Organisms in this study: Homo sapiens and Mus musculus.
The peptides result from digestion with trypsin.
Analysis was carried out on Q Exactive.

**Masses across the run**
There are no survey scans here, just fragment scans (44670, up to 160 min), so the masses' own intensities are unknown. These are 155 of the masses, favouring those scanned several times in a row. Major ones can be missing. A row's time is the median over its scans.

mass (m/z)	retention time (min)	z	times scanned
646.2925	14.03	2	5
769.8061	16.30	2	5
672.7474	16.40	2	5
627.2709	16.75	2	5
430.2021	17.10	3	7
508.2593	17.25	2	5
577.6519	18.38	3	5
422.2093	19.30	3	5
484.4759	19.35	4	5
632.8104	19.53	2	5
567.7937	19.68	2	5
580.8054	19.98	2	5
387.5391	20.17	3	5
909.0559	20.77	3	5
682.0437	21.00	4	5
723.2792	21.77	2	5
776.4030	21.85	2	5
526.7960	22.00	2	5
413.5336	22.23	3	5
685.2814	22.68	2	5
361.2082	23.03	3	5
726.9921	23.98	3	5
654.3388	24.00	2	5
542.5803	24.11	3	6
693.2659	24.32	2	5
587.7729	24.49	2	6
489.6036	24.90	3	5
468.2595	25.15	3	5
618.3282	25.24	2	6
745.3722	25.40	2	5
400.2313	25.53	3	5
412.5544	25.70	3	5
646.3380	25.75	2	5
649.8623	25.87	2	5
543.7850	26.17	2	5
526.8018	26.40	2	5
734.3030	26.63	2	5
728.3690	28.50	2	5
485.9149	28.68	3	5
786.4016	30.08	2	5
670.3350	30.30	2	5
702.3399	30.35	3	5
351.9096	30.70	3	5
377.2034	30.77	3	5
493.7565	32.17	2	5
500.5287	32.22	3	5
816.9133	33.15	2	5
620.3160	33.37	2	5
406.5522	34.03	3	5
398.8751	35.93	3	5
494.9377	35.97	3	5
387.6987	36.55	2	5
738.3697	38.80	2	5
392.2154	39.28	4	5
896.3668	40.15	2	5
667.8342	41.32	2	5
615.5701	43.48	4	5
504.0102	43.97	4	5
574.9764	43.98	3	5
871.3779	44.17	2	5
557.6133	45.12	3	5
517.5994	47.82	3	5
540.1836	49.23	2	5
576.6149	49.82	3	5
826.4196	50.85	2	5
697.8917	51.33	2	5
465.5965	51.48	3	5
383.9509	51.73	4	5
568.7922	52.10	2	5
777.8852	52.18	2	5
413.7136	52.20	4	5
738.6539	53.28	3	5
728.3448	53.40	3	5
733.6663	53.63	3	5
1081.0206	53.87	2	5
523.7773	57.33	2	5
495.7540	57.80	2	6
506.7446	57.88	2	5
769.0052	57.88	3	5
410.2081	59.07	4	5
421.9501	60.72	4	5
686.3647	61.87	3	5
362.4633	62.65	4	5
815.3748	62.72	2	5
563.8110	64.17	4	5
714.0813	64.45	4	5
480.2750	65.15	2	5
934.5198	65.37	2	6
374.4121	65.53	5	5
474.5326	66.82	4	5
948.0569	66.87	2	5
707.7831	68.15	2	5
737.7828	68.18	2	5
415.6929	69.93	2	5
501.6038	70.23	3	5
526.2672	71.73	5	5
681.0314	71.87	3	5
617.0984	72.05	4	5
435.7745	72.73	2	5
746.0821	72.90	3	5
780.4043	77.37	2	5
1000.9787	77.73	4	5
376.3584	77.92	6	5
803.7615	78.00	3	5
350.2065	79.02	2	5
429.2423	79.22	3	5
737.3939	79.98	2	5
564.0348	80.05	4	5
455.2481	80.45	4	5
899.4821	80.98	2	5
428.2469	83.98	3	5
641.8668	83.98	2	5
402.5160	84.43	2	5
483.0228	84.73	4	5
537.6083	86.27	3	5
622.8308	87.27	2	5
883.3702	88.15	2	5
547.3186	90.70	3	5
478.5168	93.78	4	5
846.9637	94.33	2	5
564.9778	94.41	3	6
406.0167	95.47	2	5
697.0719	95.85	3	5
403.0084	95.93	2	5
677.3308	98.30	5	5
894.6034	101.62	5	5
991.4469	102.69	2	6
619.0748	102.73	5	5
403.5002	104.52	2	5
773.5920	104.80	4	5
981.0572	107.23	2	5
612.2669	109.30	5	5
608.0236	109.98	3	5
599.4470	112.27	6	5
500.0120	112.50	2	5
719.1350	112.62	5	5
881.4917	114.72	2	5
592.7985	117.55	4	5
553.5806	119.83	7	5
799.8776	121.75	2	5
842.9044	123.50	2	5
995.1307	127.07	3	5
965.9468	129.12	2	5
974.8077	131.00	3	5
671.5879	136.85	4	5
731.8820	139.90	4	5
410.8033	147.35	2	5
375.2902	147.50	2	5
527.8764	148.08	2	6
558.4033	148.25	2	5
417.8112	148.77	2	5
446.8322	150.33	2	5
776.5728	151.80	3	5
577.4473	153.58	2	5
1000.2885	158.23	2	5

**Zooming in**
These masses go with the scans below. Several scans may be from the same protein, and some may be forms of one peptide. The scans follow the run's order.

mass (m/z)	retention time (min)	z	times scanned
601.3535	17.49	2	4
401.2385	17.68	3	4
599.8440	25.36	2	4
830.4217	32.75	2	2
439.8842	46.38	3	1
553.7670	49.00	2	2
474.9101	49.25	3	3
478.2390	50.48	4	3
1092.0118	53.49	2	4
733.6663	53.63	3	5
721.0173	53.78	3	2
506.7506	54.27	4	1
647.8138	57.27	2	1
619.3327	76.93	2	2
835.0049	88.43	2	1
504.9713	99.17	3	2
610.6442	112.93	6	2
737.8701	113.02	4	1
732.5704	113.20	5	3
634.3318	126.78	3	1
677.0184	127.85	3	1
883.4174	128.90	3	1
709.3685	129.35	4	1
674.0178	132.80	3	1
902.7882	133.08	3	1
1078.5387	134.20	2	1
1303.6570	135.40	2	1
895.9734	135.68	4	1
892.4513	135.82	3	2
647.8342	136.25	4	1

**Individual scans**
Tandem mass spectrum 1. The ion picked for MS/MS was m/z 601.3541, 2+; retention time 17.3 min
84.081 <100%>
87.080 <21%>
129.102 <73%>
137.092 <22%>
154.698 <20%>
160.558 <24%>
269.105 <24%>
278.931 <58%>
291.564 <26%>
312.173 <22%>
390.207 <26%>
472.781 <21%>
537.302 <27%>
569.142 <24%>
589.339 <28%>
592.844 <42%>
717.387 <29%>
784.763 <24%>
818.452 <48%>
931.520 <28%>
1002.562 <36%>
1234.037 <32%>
Identified fragments:
84.08  K-17 immonium
390.21  y3
537.30  y10(2+)
589.34  y5
592.84  parent-17(2+)
717.39  y6
818.45  y7
931.52  y8
1002.56  y9
First choice: KAALTQAKSQR, near certain, 99%
From: Splicing factor 45 (RBM17, Q96I25)

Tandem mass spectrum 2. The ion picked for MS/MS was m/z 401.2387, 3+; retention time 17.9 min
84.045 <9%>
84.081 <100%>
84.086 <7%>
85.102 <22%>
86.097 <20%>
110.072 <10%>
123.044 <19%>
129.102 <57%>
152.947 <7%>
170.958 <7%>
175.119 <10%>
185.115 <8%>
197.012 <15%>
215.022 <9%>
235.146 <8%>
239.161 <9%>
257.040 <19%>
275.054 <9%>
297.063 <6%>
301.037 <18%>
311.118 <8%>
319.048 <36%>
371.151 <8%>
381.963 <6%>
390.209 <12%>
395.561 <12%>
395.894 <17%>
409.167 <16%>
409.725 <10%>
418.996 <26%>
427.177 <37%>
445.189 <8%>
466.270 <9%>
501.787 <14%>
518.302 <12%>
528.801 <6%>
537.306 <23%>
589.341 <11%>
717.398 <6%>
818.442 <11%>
The same neutral mass as scan 1, at another charge. Shared peaks include scan 1's y3, y5, y6, y7 and y10(2+).
Identified fragments:
84.05  Q-17 immonium
84.08  K-17 immonium
86.10  L/I immonium
175.12  y1
390.21  y3
395.56  parent-17(3+)
395.89  parent-17(3+) 13C
409.73  y7(2+)
466.27  y8(2+)
501.79  y9(2+)
518.30  y4
537.31  y10(2+)
589.34  y5
717.40  y6
818.44  y7
First choice: KAALTQAKSQR, near certain, 99%
From: Splicing factor 45 (RBM17, Q96I25)

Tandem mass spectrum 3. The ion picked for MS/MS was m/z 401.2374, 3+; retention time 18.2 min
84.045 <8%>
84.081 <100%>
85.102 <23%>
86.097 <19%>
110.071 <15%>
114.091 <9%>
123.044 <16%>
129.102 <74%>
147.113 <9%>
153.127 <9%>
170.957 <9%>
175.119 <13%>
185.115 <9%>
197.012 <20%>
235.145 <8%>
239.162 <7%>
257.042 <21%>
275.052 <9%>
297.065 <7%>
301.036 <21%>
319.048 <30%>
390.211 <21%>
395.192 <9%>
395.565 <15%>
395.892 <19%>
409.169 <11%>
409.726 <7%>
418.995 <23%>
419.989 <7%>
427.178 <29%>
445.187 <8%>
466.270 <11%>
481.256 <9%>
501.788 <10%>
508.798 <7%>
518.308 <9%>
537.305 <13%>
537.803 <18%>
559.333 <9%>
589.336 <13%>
The same neutral mass as scan 1, in a different charge state. The peaks in common include scan 1's y3, y5 and y10(2+).
Identified fragments:
84.05  Q-17 immonium
84.08  K-17 immonium
86.10  L/I immonium
175.12  y1
390.21  y3
395.57  parent-17(3+)
409.73  y7(2+)
466.27  y8(2+)
501.79  y9(2+)
518.31  y4
537.31  y10(2+)
589.34  y5
First choice: KAALTQAKSQR, near certain, 99%
From: Splicing factor 45 (RBM17, Q96I25)

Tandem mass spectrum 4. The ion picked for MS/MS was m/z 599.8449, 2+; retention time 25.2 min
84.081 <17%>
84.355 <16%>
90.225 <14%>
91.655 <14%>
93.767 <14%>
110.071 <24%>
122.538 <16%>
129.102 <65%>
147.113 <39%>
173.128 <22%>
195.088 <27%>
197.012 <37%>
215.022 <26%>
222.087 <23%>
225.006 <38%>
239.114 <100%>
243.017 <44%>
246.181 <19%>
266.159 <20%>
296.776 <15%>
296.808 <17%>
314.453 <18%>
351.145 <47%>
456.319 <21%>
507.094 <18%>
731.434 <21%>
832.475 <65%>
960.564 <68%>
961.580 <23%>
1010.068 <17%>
Identified fragments:
84.08  K-17 immonium
110.07  H immonium
129.10  y1-18
147.11  y1
239.11  b2
246.18  y2
456.32  y4
731.43  y7
832.48  y8
960.56  y9
First choice: THKTSTSPIVK, near certain, 99%
From: IgE L chain kappa (A0A0D5ZY64, Mus musculus)

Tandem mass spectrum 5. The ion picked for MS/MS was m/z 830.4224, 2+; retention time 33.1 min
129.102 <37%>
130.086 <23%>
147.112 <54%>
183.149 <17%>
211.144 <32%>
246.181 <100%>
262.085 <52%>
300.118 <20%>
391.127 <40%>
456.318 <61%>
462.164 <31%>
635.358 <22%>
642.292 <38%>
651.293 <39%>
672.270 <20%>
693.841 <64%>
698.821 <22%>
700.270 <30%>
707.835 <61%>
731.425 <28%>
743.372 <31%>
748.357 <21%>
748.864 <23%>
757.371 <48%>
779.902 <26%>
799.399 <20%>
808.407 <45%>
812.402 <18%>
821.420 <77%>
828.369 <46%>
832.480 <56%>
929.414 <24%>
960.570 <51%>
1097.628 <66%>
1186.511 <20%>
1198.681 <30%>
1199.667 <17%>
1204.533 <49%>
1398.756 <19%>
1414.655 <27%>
Relative to scan 4, this peptide measures about 461.15 Da heavier. The peaks in common include scan 4's y1, y2, y4, y7, y8 and y9. Shifted by that mass: that scan's b2 to 700.27 (b6 here).
Identified fragments:
129.10  y1-18
130.09  y1-17
147.11  y1
183.15  internal PI-28
211.14  internal PI
246.18  y2
262.09  b2
391.13  b3
456.32  y4
462.16  b4
635.36  y12(2+)
642.29  b12-18(2+)
651.29  b12(2+)
698.82  b13-18(2+)
700.27  b6
707.84  b13(2+)
731.43  y7
748.36  b14-18(2+)
748.86  b14-17(2+)
757.37  b14(2+)
779.90  y14(2+)
821.42  parent-18(2+)
828.37  b7
832.48  y8
929.41  b8
960.57  y9
1097.63  y10
1186.51  b11-18
1198.68  y11
1204.53  b11
1398.76  y13
1414.66  b13
First choice: TC(cam)EATHKTSTSPIVK, near certain, 99%
From: IgE L chain kappa (A0A0D5ZY64, Mus musculus)

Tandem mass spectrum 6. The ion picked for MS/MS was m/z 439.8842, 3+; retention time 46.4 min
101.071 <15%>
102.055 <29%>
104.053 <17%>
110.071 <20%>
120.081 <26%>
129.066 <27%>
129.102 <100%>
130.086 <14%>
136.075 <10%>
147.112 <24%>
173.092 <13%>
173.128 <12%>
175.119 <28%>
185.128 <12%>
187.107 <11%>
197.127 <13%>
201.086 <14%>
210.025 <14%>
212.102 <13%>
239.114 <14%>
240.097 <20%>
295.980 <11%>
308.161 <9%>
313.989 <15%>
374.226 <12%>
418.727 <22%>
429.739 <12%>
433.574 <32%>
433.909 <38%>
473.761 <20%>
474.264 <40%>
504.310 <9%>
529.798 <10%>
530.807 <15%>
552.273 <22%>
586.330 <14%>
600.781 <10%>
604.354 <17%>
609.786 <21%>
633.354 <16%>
Identified fragments:
110.07  H immonium
120.08  F immonium
175.12  y1
187.11  a2
552.27  y9(2+)
600.78  y10-18(2+)
604.35  y5
609.79  y10(2+)
First choice: VDTC(cam)HTPFGKR, very likely, 90%
From: DNA mismatch repair protein Msh6 (MSH6, P52701)

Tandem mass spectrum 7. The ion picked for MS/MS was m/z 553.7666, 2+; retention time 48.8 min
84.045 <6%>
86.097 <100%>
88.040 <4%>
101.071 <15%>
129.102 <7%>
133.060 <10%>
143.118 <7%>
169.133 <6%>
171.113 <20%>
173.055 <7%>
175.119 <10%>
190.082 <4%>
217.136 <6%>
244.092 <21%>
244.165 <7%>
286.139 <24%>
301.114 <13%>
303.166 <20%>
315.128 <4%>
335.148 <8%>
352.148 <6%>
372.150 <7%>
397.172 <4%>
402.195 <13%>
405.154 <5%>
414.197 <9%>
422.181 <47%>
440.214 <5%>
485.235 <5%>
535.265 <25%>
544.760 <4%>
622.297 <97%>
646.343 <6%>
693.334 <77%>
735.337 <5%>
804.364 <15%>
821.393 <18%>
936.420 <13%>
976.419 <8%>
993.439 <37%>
Identified fragments:
84.05  Q-17 immonium
86.10  L/I immonium
88.04  D immonium
101.07  Q immonium
143.12  a2
171.11  b2
173.06  internal GD
175.12  y1
244.09  internal DQ
286.14  b3
301.11  internal GDQ
315.13  internal DQA
335.15  y2
372.15  internal GDQA
397.17  b4-17
402.20  y7-18(2+)
405.15  y3-17
414.20  b4
422.18  y3
485.24  b5
535.27  y4
544.76  parent-18(2+)
622.30  y5
693.33  y6
804.36  y7-17
821.39  y7
936.42  y8
976.42  y9-17
993.44  y9
First choice: LGDQASISC(cam)R, near certain, 99%
From: IgE L chain kappa (A0A0D5ZY64, Mus musculus)

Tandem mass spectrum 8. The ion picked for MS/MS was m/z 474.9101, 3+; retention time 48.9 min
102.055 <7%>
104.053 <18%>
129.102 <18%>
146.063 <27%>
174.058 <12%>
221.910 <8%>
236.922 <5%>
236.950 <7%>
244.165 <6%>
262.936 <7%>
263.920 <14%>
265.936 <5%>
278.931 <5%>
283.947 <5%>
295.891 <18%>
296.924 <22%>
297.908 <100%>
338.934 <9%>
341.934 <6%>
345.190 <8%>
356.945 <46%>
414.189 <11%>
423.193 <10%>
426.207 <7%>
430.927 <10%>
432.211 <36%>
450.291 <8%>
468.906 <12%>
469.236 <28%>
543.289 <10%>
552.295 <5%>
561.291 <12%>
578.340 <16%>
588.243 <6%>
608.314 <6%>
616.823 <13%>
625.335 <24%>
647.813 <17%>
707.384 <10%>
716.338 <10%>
Identified fragments:
102.06  E immonium
104.05  M immonium
129.10  y1-18
146.06  a1
174.06  b1
345.19  y5-18(2+)
414.19  b6-18(2+)
423.19  b6(2+)
468.91  parent-18(3+)
469.24  parent-17(3+)
543.29  internal EREK
552.30  y8-17(2+)
578.34  y4
588.24  b4
616.82  y9-17(2+)
625.34  y9(2+)
707.38  y5
716.34  b5
First choice: (ac)-MEREKEQFRK, near certain, 99%
From: Isoform 3 of Heterogeneous nuclear ribonucleoproteins A2/B1 (Hnrnpa2b1, O88569-3, Mus musculus) (or a close relative)

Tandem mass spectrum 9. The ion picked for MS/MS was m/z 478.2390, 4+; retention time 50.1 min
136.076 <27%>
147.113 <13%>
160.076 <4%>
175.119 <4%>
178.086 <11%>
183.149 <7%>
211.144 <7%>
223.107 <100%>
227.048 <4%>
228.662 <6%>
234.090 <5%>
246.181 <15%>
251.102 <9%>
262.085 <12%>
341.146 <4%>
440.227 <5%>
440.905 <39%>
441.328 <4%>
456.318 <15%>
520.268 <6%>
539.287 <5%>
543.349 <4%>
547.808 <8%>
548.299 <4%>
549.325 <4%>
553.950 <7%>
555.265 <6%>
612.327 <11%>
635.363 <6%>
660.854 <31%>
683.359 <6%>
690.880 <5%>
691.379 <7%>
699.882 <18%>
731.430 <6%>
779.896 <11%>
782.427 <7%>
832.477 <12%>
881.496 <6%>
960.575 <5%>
Against scan 5, this peptide measures about 250.10 Da heavier. Shared peaks include that scan's y1, y2, y4, y7, y8, y9, y12(2+) and y14(2+).
Identified fragments:
136.08  Y immonium
147.11  y1
183.15  internal PI-28
211.14  internal PI
223.11  a2
228.66  y4(2+)
234.09  internal TC(cam)-28
246.18  y2
251.10  b2
262.09  internal TC(cam)
456.32  y4
520.27  y14(3+)
543.35  y5
549.33  y10(2+)
553.95  y15(3+)
635.36  y12(2+)
690.88  y13-18(2+)
691.38  y13-18(2+) 13C
699.88  y13(2+)
731.43  y7
779.90  y14(2+)
832.48  y8
960.58  y9
First choice: SYTC(cam)EATHKTSTSPIVK, near certain, 99%
From: IgE L chain kappa (A0A0D5ZY64, Mus musculus)

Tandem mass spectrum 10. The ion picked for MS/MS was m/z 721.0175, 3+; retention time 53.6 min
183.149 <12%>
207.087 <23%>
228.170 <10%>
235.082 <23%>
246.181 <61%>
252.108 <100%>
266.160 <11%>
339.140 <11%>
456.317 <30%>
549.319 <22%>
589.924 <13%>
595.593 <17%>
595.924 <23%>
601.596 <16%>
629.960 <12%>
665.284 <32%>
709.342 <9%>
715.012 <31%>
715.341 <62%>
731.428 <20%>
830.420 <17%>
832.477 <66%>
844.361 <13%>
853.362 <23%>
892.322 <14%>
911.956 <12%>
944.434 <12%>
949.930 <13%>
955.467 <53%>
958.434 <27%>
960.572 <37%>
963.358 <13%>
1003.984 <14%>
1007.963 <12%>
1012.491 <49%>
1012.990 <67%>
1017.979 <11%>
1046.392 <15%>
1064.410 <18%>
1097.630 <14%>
Against scan 9, this peptide measures about 251.10 Da heavier. Shared peaks include that scan's y2, y4, y7, y8, y9 and y10(2+).
Identified fragments:
228.17  y2-18
235.08  b2-17
246.18  y2
252.11  b2
266.16  internal HK
339.14  b3
456.32  y4
549.32  y10(2+)
665.28  b11(2+)
715.01  parent-18(3+)
715.34  parent-17(3+)
731.43  y7
830.42  y15(2+)
832.48  y8
844.36  b15-18(2+)
853.36  b15(2+)
892.32  b7
911.96  y16(2+)
955.47  y17(2+)
958.43  b17(2+)
960.57  y9
963.36  b8
1003.98  y18-17(2+)
1007.96  b18(2+)
1012.49  y18(2+)
1012.99  y18(2+) 13C
1046.39  b9-18
1064.41  b9
1097.63  y10
First choice: HNSYTC(cam)EATHKTSTSPIVK, near certain, 99%
From: IgE L chain kappa (A0A0D5ZY64, Mus musculus)

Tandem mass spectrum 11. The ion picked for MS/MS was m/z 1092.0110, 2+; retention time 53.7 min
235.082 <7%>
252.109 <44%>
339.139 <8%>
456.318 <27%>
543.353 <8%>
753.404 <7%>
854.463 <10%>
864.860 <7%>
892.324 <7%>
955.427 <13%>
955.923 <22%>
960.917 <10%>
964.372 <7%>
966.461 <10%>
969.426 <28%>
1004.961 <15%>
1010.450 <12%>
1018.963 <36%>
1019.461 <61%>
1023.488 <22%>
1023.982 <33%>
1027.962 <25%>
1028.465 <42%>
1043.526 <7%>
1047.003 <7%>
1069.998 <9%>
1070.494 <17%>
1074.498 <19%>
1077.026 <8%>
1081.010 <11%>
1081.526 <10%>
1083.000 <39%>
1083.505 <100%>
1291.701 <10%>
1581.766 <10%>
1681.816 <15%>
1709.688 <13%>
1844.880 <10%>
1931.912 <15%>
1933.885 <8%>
Identified fragments: no ion series assigned
First choice: no reliable match

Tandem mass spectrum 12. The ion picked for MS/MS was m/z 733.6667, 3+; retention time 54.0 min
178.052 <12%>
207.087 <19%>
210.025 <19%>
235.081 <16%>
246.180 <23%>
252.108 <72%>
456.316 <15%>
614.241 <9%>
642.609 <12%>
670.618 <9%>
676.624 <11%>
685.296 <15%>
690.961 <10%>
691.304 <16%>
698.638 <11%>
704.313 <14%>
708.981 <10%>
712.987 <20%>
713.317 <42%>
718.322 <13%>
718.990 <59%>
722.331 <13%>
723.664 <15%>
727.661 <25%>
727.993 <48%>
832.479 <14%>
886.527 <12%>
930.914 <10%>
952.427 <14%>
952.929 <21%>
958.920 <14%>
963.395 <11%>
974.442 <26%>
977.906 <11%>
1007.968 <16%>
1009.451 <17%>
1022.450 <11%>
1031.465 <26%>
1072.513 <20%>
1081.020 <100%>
Identified fragments:
235.08  b2-17
246.18  y2
252.11  b2
456.32  y4
727.66  parent-18(3+)
727.99  parent-17(3+)
832.48  y8
974.44  y17(2+)
1022.45  y18-18(2+)
1031.47  y18(2+)
First choice: HNSYTC(cam)EATHKTSTSPIVK plus a calcium ion in place of two protons (+37.947 Da), site not determined, toss-up, 40%; something unlisted, toss-up, 60%
From: IgE L chain kappa (A0A0D5ZY64, Mus musculus), if the peptide is right

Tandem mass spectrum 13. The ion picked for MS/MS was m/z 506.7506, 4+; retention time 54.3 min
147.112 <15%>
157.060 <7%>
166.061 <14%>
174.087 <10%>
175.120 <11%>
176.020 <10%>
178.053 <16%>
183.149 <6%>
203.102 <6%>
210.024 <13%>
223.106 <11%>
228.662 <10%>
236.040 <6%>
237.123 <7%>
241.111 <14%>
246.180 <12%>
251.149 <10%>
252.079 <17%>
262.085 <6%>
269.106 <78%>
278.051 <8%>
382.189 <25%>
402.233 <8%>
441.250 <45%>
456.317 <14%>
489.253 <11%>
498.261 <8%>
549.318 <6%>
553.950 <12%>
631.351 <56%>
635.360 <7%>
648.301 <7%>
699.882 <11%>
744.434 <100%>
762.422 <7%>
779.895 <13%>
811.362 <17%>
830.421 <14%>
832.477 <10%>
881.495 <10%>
Against scan 9, this peptide measures about 114.05 Da heavier. Recurring here: scan 9's y4, y4(2+), y8, y10(2+), y12(2+), y13(2+), y14(2+) and y15(3+).
Identified fragments:
147.11  y1
174.09  a2
228.66  y4(2+)
246.18  y2
456.32  y4
549.32  y10(2+)
553.95  y15(3+)
635.36  y12(2+)
699.88  y13(2+)
779.90  y14(2+)
830.42  y15(2+)
832.48  y8
First choice: NSYTC(cam)EATHKTSTSPIVK, near certain, 99%
From: IgE L chain kappa (A0A0D5ZY64, Mus musculus)

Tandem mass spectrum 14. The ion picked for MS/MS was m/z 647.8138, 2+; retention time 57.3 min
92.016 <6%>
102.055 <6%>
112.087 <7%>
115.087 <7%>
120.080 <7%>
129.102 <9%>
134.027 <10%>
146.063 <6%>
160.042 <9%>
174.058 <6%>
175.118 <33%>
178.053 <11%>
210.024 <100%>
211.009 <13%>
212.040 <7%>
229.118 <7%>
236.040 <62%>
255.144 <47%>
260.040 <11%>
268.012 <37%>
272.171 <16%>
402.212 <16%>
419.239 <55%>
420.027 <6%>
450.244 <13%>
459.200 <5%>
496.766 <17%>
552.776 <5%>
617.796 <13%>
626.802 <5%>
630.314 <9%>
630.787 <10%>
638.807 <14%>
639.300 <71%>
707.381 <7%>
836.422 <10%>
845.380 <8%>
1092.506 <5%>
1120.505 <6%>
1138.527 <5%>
Identified fragments:
102.06  E immonium
112.09  R-17 immonium
120.08  F immonium
146.06  a1
174.06  b1
175.12  y1
450.24  y3
459.20  b3
496.77  y7(2+)
552.78  y8-17(2+)
638.81  parent-18(2+)
639.30  parent-17(2+)
707.38  y5
836.42  y6
845.38  b6
1092.51  a8
1120.51  b8
First choice: (ac)-MEREKEQFR, near certain, 99%
From: Isoform 3 of Heterogeneous nuclear ribonucleoproteins A2/B1 (Hnrnpa2b1, O88569-3, Mus musculus) (or a close relative)

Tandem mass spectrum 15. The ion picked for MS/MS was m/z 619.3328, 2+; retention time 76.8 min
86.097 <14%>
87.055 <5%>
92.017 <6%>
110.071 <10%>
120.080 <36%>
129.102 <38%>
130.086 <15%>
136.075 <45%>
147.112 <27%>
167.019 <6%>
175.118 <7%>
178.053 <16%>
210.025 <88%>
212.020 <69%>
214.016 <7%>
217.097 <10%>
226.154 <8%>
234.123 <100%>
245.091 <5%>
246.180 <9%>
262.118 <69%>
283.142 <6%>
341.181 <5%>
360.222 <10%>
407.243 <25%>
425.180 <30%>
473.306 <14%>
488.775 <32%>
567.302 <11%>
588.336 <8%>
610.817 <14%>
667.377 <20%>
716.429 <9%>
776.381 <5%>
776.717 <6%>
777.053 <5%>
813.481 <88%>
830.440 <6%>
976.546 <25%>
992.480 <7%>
Identified fragments:
86.10  L/I immonium
87.06  a1
120.08  F immonium
129.10  y1-18
130.09  y1-17
136.08  Y immonium
147.11  y1
226.15  internal PK
234.12  a2
245.09  b2-17
246.18  y2
262.12  b2
341.18  internal PKD
360.22  y3
407.24  y7(2+)
425.18  b3
473.31  y4
488.78  y8(2+)
588.34  y5
610.82  parent-17(2+)
667.38  internal PKDINV
716.43  y6
813.48  y7
976.55  y8
992.48  b8
First choice: NFYPKDINVK, near certain, 99%
From: IgE L chain kappa (A0A0D5ZY64, Mus musculus)

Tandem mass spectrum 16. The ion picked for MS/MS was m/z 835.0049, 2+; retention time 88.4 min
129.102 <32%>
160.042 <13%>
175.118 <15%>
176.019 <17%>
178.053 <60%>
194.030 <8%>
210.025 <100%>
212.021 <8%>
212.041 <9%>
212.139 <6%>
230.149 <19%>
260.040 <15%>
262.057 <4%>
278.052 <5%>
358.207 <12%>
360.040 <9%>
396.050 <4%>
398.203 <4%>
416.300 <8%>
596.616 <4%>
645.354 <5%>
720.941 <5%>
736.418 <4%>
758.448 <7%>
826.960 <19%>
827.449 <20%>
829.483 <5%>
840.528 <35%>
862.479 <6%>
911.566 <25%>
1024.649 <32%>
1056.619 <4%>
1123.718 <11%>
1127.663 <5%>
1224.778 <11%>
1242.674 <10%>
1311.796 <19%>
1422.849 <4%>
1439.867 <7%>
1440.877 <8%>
Identified fragments:
175.12  y1
212.14  b2-18
230.15  b2
358.21  b3
416.30  y3
645.35  b6
758.45  b7
829.48  b8
840.53  y7
911.57  y8
1024.65  y9
1123.72  y10
1224.78  y11
1311.80  y12
1422.85  y13-17
1439.87  y13
1440.88  y13 13C
First choice: TKQSTVLAPVIDLKR, near certain, 99%
From: Splicing factor 45 (RBM17, Q96I25)

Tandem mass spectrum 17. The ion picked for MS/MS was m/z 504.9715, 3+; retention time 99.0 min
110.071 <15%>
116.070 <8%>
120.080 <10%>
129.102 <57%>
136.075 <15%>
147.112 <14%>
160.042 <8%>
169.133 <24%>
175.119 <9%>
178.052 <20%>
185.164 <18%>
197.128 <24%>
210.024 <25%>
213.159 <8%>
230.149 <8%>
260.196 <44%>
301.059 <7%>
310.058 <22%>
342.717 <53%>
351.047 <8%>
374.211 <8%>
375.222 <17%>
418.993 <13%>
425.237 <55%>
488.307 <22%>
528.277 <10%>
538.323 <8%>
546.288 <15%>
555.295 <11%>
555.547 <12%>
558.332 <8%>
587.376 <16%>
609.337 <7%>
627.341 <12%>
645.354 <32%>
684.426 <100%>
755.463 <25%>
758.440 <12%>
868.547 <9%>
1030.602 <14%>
Against scan 16, the neutral mass is about 156.10 Da lighter. The peaks in common include scan 16's b2, b6 and b7. Shifted by that mass: that scan's y3 to 260.20 (y2 here), y7 to 684.43 (y6 here), y8 to 755.46 (y7 here), y9 to 868.55 (y8 here).
Identified fragments:
129.10  y1-18
147.11  y1
169.13  internal PV-28
185.16  internal VL-28
197.13  internal PV
213.16  internal VL
230.15  b2
260.20  y2
342.72  y6(2+)
375.22  y3
425.24  internal PVID
488.31  y4
528.28  b5-18
538.32  internal PVIDL
546.29  b5
587.38  y5
627.34  b6-18
645.35  b6
684.43  y6
755.46  y7
758.44  b7
868.55  y8
First choice: TKQSTVLAPVIDLK, near certain, 99%
From: Splicing factor 45 (RBM17, Q96I25)

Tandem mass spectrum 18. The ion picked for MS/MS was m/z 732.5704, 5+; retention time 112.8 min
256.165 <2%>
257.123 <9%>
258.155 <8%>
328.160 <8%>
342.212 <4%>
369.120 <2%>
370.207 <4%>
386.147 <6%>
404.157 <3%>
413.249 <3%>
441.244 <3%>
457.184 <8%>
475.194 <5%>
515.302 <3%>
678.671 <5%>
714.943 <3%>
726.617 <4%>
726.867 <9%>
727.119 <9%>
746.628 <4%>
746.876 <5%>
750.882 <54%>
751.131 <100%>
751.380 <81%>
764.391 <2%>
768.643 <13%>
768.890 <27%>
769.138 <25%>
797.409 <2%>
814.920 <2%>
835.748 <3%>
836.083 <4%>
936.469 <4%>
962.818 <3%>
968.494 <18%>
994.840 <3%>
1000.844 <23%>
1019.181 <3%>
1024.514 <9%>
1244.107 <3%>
Identified fragments:
258.16  y4(2+)
386.15  b5-18
404.16  b5
457.18  b6-18
475.19  b6
515.30  y4
678.67  y16(3+)
835.75  y20(3+)
836.08  y20(3+) 13C
936.47  b11-18
968.49  y24(3+)
1000.84  y25(3+)
1024.51  y26(3+)
1244.11  y20-18(2+)
First choice: SMGGAAIAPPTSLVEKDKELPRDFPYEEDSRPR, very likely, 90%
From: Splicing factor 45 (RBM17, Q96I25)

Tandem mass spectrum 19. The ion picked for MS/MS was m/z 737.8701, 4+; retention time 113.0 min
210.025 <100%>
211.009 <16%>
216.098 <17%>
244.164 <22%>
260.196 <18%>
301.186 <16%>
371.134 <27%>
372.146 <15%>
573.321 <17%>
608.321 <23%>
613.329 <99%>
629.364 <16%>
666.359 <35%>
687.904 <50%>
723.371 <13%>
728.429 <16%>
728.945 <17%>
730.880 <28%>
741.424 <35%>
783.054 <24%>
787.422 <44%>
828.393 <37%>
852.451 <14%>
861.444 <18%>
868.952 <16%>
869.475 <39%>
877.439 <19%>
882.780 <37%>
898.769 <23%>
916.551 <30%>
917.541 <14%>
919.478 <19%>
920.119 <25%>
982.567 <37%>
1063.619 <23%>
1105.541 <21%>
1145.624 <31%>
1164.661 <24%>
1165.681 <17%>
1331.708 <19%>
Identified fragments:
216.10  internal SQ
244.16  y2
573.32  y10(2+)
613.33  y6
666.36  y11(2+)
730.88  y12(2+)
741.42  y7
783.05  y20(3+)
787.42  y13(2+)
852.45  y8-17
868.95  y14(2+)
869.48  y8
882.78  y23(3+)
919.48  y15(2+)
982.57  y9
1105.54  y19(2+)
1145.62  y10
1331.71  y11
First choice: SSQSIVHSNGNTYLEWYLQKPGQSPK, near certain, 98%
From: IgE L chain kappa (A0A0D5ZY64, Mus musculus)

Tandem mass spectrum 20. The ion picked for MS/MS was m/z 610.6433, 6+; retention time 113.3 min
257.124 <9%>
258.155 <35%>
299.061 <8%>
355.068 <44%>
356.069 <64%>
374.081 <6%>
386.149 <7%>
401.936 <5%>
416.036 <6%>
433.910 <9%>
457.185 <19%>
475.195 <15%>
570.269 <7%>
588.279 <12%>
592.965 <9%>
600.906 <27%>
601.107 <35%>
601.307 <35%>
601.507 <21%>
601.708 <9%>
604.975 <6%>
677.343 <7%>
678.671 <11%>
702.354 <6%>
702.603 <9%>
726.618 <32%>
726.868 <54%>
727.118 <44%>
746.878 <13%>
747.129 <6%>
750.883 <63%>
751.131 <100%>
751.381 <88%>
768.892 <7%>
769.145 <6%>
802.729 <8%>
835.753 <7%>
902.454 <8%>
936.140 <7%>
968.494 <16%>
Same neutral mass as scan 18, in a different charge state and at about the same time. The peaks in common include scan 18's b6, y4(2+), y16(3+), y20(3+) and y24(3+).
Identified fragments:
258.16  y4(2+)
386.15  b5-18
457.19  b6-18
475.20  b6
570.27  b7-18
588.28  b7
592.97  y14(3+)
678.67  y16(3+)
802.73  y19(3+)
835.75  y20(3+)
902.45  y22(3+)
936.14  y23(3+)
968.49  y24(3+)
First choice: SMGGAAIAPPTSLVEKDKELPRDFPYEEDSRPR, very likely, 90%
From: Splicing factor 45 (RBM17, Q96I25)

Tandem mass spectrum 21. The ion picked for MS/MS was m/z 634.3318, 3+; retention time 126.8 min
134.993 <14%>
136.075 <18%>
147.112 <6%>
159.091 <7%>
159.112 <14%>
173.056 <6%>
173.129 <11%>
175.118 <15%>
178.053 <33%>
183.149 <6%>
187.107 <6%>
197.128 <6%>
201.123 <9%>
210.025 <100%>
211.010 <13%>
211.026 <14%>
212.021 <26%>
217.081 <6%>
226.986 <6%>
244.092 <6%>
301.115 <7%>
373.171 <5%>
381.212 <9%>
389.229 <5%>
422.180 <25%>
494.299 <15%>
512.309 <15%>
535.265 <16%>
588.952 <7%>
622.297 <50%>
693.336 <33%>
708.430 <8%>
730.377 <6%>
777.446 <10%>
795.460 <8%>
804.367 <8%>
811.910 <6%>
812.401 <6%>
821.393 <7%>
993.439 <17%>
Compared with scan 7, this peptide measures about 794.45 Da heavier. Recurring here: scan 7's y1, y3, y4, y5, y6, y7 and y9.
Identified fragments:
159.11  internal VS-28
173.06  internal GD
173.13  internal LS-28
175.12  y1
187.11  internal VS
197.13  internal PV
201.12  internal LS
244.09  internal DQ
301.12  internal GDQ
373.17  internal SLGD
381.21  b4-18
422.18  y3
494.30  b5-18
512.31  b5
535.27  y4
622.30  y5
693.34  y6
708.43  b7
777.45  b8-18
795.46  b8
804.37  y7-17
821.39  y7
993.44  y9
First choice: TPLSLPVSLGDQASISC(cam)R, near certain, 99%
From: IgE L chain kappa (A0A0D5ZY64, Mus musculus)

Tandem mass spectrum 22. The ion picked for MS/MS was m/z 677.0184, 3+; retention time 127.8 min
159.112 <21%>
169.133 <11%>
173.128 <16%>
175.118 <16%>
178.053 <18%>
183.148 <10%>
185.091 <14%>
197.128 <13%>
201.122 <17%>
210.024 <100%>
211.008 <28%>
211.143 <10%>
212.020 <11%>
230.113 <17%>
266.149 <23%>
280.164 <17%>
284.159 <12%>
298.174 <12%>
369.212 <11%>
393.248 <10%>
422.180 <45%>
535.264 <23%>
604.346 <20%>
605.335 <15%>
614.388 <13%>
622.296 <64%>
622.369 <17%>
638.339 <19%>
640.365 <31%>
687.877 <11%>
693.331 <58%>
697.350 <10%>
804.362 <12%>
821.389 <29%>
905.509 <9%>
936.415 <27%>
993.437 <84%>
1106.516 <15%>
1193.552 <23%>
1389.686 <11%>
Compared with scan 21, this peptide measures about 128.06 Da heavier. Shared peaks include that scan's y1, y3, y4, y5, y6, y7 and y9. Shifted by that mass: that scan's b5 to 640.37 (b6 here).
Identified fragments:
169.13  internal PV-28
173.13  internal LS-28
175.12  y1
183.15  internal PL-28
197.13  internal PV
201.12  internal LS
211.14  internal PL
230.11  b2
266.15  internal PVS-18
280.16  internal PLS-18
284.16  internal PVS
298.17  internal PLS
422.18  y3
535.26  y4
622.30  y5
640.37  b6
693.33  y6
804.36  y7-17
821.39  y7
905.51  b9-18
936.42  y8
993.44  y9
1106.52  y10
1193.55  y11
1389.69  y13
First choice: QTPLSLPVSLGDQASISC(cam)R, near certain, 99%
From: IgE L chain kappa (A0A0D5ZY64, Mus musculus)

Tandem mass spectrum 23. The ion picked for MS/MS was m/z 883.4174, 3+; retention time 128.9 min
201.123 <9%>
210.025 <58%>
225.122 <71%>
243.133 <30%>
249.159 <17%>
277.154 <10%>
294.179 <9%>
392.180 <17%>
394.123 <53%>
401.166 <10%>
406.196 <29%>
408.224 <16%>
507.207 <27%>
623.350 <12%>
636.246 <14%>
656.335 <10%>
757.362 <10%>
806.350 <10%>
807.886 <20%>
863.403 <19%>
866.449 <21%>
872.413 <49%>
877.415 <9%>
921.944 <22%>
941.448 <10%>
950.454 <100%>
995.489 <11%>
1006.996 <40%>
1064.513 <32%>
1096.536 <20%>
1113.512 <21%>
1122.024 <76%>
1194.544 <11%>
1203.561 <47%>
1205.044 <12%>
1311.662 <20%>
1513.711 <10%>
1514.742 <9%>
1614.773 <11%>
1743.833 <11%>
Identified fragments:
225.12  b2-18
243.13  b2
277.15  y2-17
294.18  y2
392.18  internal LYD
394.12  internal YDD
401.17  internal DDLG
406.20  b3
408.22  y3
507.21  internal LYDD
623.35  y5
636.25  b5
656.34  y11(2+)
757.36  y13(2+)
806.35  b7
807.89  y14(2+)
863.40  y15-18(2+)
866.45  y7
872.41  y15(2+)
877.42  parent-18(3+)
921.94  y16(2+)
941.45  y17-18(2+)
950.45  y17(2+)
995.49  y8
1007.00  y18(2+)
1064.51  y19(2+)
1096.54  y9
1113.51  y20-17(2+)
1122.02  y20(2+)
1194.54  y21-18(2+)
1203.56  y21(2+)
1311.66  y11
1513.71  y13
1614.77  y14
1743.83  y15
First choice: (ac)-SLYDDLGVETSDSKTEGWSKNFK, near certain, 99%
From: Splicing factor 45 (RBM17, Q96I25)

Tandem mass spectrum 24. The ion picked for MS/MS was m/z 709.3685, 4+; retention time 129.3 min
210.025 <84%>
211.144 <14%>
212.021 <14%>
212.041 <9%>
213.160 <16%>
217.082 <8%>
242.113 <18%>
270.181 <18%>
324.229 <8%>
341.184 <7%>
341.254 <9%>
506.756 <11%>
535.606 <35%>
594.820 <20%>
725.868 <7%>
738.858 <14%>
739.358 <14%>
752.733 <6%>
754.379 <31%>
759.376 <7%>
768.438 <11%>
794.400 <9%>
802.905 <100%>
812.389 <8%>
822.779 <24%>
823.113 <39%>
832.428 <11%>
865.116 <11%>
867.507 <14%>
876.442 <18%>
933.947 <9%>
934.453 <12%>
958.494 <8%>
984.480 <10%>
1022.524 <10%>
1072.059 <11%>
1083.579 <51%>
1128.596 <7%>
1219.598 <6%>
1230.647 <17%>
Identified fragments:
213.16  internal VL
217.08  internal TD
242.11  b2
341.18  b3
535.61  y14(3+)
594.82  y10(2+)
725.87  y12(2+)
754.38  y13(2+)
768.44  b7
794.40  y21(3+)
802.91  y14(2+)
865.12  y23(3+)
867.51  b8
876.44  y15(2+)
933.95  y16(2+)
934.45  y16(2+) 13C
984.48  y17(2+)
1083.58  b10
1230.65  b11
First choice: (ac)-AQVLRGTVTDFPGFDERADAETLRK, very likely, 90%
From: Annexin A5 (ANXA5, P08758)

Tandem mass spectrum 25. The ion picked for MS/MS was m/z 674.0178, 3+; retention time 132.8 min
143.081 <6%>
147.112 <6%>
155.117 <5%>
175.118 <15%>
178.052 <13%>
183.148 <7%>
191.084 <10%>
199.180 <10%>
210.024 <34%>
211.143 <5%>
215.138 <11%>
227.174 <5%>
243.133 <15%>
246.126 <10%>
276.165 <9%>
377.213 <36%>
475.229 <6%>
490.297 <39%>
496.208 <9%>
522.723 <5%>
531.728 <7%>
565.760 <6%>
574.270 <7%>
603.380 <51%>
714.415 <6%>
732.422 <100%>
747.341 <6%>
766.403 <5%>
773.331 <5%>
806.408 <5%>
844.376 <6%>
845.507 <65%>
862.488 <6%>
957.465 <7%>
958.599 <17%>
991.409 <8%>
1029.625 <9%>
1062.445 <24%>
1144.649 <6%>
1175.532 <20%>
Identified fragments:
175.12  y1
191.08  a2
199.18  internal LI-28
215.14  internal LT
227.17  internal LI
243.13  internal IE
276.17  y2
377.21  y3
475.23  b5
490.30  y4
496.21  b10(2+)
522.72  b11-18(2+)
531.73  b11(2+)
603.38  y5
714.42  y6-18
732.42  y6
747.34  b8
845.51  y7
991.41  b10
1029.63  y9
1062.45  b11
1144.65  y10
1175.53  b12
First choice: SMKGAGTNEDALIEILTTR, near certain, 99%
From: Annexin A3 (ANXA3, P12429)

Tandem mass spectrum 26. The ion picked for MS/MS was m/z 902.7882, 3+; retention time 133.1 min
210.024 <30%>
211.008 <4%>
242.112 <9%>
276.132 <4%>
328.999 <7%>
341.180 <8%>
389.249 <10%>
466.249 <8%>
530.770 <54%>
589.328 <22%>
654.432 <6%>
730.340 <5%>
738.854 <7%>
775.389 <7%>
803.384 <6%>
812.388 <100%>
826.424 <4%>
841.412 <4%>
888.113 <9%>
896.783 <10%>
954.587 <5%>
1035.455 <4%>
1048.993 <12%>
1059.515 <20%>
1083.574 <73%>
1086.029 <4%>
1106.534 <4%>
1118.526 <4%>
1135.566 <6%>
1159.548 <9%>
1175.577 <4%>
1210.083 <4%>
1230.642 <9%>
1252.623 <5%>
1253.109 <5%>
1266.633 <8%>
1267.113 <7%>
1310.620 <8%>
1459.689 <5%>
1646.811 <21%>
Compared with scan 24, the neutral mass is about 128.10 Da lighter. Shared peaks include that scan's b2, b3, b10 and b11. Shifted by that mass, divided by the ion's charge: that scan's y10(2+) to 530.77 (y9(2+) here), y14(2+) to 738.85 (y13(2+) here), y15(2+) to 812.39 (y14(2+) here).
Identified fragments:
242.11  b2
341.18  b3
389.25  y3
466.25  y8(2+)
530.77  y9(2+)
589.33  y5
730.34  y13-17(2+)
738.85  y13(2+)
775.39  y7
803.38  y14-18(2+)
812.39  y14(2+)
896.78  parent-18(3+)
1048.99  y19(2+)
1059.52  b19(2+)
1083.57  b10
1086.03  b20-18(2+)
1118.53  y20-17(2+)
1159.55  b21(2+)
1210.08  b22(2+)
1230.64  b11
1646.81  b15
First choice: (ac)-AQVLRGTVTDFPGFDERADAETLR, near certain, 99%
From: Annexin A5 (ANXA5, P08758)

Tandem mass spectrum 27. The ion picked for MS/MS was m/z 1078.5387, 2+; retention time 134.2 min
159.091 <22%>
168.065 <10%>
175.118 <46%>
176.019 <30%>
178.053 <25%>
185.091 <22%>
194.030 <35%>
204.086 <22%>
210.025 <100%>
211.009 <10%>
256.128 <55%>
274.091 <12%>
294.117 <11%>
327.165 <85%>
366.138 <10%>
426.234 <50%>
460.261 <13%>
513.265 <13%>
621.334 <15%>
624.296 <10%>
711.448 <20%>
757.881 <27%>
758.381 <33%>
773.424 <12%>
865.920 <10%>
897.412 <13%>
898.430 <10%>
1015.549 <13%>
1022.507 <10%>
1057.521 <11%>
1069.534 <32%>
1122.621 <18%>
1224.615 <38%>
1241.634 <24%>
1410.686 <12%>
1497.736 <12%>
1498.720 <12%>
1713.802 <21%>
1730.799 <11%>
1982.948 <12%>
Identified fragments:
159.09  W immonium
175.12  y1
185.09  b2
256.13  b3
327.17  b4
426.23  b5
460.26  y3
513.27  b6
624.30  b7-18
757.88  y12(2+)
758.38  y12(2+) 13C
773.42  y6
865.92  y14(2+)
897.41  b9-18
1015.55  y8
1069.53  parent-18(2+)
1224.62  y10-17
1241.63  y10
1410.69  y11-17
1497.74  y12-17
1713.80  y14-17
First choice: (ac)-AAAAVSESWPELELAERER, near certain, 99%
From: Leucine-rich repeat-containing protein 47 (LRRC47, Q8N1G4)

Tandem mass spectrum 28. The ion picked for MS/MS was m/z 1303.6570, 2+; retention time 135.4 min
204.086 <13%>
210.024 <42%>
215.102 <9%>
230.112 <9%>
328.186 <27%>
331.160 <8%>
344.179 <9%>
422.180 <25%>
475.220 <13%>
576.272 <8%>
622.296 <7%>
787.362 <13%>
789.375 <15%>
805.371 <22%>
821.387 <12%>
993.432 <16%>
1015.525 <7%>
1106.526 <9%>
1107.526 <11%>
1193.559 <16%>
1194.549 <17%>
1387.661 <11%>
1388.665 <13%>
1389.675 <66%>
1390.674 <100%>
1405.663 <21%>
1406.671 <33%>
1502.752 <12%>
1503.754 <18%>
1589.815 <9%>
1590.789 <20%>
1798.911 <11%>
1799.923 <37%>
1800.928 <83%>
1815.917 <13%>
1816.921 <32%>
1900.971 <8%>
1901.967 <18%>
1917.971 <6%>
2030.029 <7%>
Against scan 22, this peptide measures about 577.27 Da heavier. Shared peaks include that scan's y3, y5, y7, y9, y10, y11 and y13.
Identified fragments:
422.18  y3
622.30  y5
821.39  y7
993.43  y9
1106.53  y10
1107.53  y10 13C
1193.56  y11
1389.68  y13
1390.67  y13 13C
1502.75  y14
1503.75  y14 13C
1589.82  y15
1799.92  y17
1900.97  y18
First choice: DFLMAQTPLSLPVSLGDQASISC(cam)R, very likely, 90%
From: a variant or close relative of IgE L chain kappa (A0A0D5ZY64, Mus musculus)

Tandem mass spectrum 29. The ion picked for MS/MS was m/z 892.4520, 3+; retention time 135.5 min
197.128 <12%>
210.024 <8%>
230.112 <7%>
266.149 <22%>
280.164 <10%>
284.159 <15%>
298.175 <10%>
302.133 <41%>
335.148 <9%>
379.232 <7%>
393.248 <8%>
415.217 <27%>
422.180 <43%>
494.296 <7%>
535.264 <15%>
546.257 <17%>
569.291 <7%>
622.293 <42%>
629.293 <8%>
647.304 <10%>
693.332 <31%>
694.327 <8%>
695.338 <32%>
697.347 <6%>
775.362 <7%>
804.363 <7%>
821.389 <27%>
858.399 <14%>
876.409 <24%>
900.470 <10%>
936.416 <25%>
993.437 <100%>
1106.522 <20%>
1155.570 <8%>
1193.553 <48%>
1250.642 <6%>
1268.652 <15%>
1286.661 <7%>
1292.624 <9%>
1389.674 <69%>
Compared with scan 22, this peptide measures about 646.30 Da heavier. The peaks in common include that scan's y5, y6, y7, y8, y9, y10, y11 and y13. Moved by the same mass: that scan's b2 to 876.41 (b8 here), b6 to 1286.66 (b12 here).
Identified fragments:
197.13  internal PV
230.11  internal TQ
266.15  internal PVS-18
280.16  internal PLS-18
284.16  internal PVS
298.18  internal PLS
302.13  b3
335.15  y2
415.22  b4
422.18  y3
535.26  y4
546.26  b5
569.29  internal PVSLGD
622.29  y5
629.29  b6-18
647.30  b6
693.33  y6
695.34  y13(2+)
775.36  b7
804.36  y7-17
821.39  y7
858.40  b8-18
876.41  b8
900.47  y17(2+)
936.42  y8
993.44  y9
1106.52  y10
1155.57  b11-18
1193.55  y11
1268.65  b12-18
1286.66  b12
1292.62  y12
1389.67  y13
First choice: SDVLMTQTPLSLPVSLGDQASISC(cam)R, near certain, 99%
From: IgE L chain kappa (A0A0D5ZY64, Mus musculus)

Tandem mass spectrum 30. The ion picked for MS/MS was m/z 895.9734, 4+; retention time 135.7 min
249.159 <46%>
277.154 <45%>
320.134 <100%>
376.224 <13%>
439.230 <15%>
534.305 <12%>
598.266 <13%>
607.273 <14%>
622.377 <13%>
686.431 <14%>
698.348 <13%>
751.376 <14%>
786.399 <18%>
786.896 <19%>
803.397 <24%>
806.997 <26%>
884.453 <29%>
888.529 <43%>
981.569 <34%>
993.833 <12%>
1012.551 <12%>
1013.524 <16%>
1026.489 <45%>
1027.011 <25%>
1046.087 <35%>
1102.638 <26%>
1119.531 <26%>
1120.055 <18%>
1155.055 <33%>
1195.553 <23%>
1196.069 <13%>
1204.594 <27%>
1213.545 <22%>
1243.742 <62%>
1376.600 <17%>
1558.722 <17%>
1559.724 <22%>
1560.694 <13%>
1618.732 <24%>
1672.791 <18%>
Identified fragments:
598.27  b12-18(2+)
607.27  b12(2+)
622.38  y11(2+)
686.43  y12(2+)
807.00  y14(2+)
888.53  y15(2+)
981.57  y16(2+)
1046.09  y17(2+)
1102.64  y18(2+)
1195.55  b12-18
1213.55  b12
1243.74  y11
1376.60  b13
1618.73  b15
First choice: SSQSIVHSN(deam)GNTYLEWYLQKPGQSPKLLIYK as its M+1 isotope, likely, 75%; SSQSIVHSNGN(deam)TYLEWYLQKPGQSPKLLIYK as its M+1 isotope, long shot, 10%; something unlisted, long shot, 15%
From: IgE L chain kappa (A0A0D5ZY64, Mus musculus)

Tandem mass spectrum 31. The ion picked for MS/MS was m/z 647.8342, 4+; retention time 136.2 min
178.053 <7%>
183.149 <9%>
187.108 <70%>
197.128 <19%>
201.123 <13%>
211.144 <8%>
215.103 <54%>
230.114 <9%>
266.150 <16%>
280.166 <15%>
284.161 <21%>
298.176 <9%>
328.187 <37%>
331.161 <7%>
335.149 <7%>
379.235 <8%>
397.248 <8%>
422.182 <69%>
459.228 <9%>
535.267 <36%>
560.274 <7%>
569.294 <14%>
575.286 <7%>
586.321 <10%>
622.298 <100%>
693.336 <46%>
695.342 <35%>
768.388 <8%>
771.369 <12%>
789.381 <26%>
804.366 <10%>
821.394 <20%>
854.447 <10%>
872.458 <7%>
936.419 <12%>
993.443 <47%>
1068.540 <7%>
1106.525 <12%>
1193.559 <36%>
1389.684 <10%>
Identified fragments:
183.15  internal PL-28
187.11  internal VS
197.13  internal PV
201.12  a2
211.14  internal PL
230.11  internal TQ
266.15  internal PVS-18
280.17  internal PLS-18
284.16  internal PVS
298.18  internal PLS
328.19  b3
331.16  internal TQT
335.15  y2
397.25  internal SLPV
422.18  y3
459.23  b4
535.27  y4
560.27  b5
569.29  internal PVSLGD
622.30  y5
693.34  y6
695.34  y13(2+)
771.37  b7-18
789.38  b7
804.37  y7-17
821.39  y7
936.42  y8
993.44  y9
1068.54  b10-18
1106.53  y10
1193.56  y11
1389.68  y13
First choice: DIVMTQTPLSLPVSLGDQASISC(cam)R, toss-up, 50%; DVLMTQTPLSLPVSLGDQASISC(cam)R, toss-up, 40%
The evidence is split between these peptides.

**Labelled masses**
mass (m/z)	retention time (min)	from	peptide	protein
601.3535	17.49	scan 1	KAALTQAKSQR	RBM17
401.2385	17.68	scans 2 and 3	KAALTQAKSQR	RBM17
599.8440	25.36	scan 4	THKTSTSPIVK	IgE L chain kappa (A0A0D5ZY64)
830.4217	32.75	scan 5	TC(cam)EATHKTSTSPIVK	IgE L chain kappa (A0A0D5ZY64)
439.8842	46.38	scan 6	VDTC(cam)HTPFGKR	MSH6
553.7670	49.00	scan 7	LGDQASISC(cam)R	IgE L chain kappa (A0A0D5ZY64)
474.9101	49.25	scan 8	(ac)-MEREKEQFRK	Hnrnpa2b1 (or a close relative)
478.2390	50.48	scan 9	SYTC(cam)EATHKTSTSPIVK	IgE L chain kappa (A0A0D5ZY64)
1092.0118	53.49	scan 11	not assigned	-
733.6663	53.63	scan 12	HNSYTC(cam)EATHKTSTSPIVK plus a calcium ion in place of two protons (+37.947 Da), site not determined (only a guess)	IgE L chain kappa (A0A0D5ZY64), if the peptide is right
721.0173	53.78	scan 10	HNSYTC(cam)EATHKTSTSPIVK	IgE L chain kappa (A0A0D5ZY64)
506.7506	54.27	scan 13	NSYTC(cam)EATHKTSTSPIVK	IgE L chain kappa (A0A0D5ZY64)
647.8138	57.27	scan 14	(ac)-MEREKEQFR	Hnrnpa2b1 (or a close relative)
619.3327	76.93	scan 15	NFYPKDINVK	IgE L chain kappa (A0A0D5ZY64)
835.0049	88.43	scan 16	TKQSTVLAPVIDLKR	RBM17
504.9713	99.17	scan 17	TKQSTVLAPVIDLK	RBM17
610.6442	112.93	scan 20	SMGGAAIAPPTSLVEKDKELPRDFPYEEDSRPR	RBM17
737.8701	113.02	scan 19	SSQSIVHSNGNTYLEWYLQKPGQSPK	IgE L chain kappa (A0A0D5ZY64)
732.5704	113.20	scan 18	SMGGAAIAPPTSLVEKDKELPRDFPYEEDSRPR	RBM17
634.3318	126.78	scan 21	TPLSLPVSLGDQASISC(cam)R	IgE L chain kappa (A0A0D5ZY64)
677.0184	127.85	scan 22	QTPLSLPVSLGDQASISC(cam)R	IgE L chain kappa (A0A0D5ZY64)
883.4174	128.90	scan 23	(ac)-SLYDDLGVETSDSKTEGWSKNFK	RBM17
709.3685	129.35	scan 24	(ac)-AQVLRGTVTDFPGFDERADAETLRK	ANXA5
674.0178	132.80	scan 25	SMKGAGTNEDALIEILTTR	ANXA3
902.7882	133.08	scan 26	(ac)-AQVLRGTVTDFPGFDERADAETLR	ANXA5
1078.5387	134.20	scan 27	(ac)-AAAAVSESWPELELAERER	LRRC47
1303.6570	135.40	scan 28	DFLMAQTPLSLPVSLGDQASISC(cam)R	a variant or close relative of IgE L chain kappa (A0A0D5ZY64)
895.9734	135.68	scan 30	SSQSIVHSN(deam)GNTYLEWYLQKPGQSPKLLIYK as its M+1 isotope (uncertain)	IgE L chain kappa (A0A0D5ZY64)
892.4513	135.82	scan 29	SDVLMTQTPLSLPVSLGDQASISC(cam)R	IgE L chain kappa (A0A0D5ZY64)
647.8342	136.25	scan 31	DIVMTQTPLSLPVSLGDQASISC(cam)R (only a guess)	-

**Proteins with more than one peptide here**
- Scans 1, 2, 3, 16, 17, 18, 20 and 23: 5 peptides of Splicing factor 45 (RBM17, Q96I25). These scans cover residues 2-24, 34-59 and 169-201 of its 401 residues.
- Scans 4, 5, 7, 9, 10, 13, 15, 19, 21, 22, 28, 29 and 30: 13 peptides of IgE L chain kappa (A0A0D5ZY64, Mus musculus) or of its close relatives. Scan 12 may belong here too.
- Scans 8 and 14: 2 peptides of Isoform 3 of Heterogeneous nuclear ribonucleoproteins A2/B1 (Hnrnpa2b1, O88569-3, Mus musculus). These scans cover residues 1-10 of its 301 residues. Each could also come from a close relative.
- Scans 24 and 26: 2 peptides of Annexin A5 (ANXA5, P08758). These scans cover residues 2-26 of its 320 residues.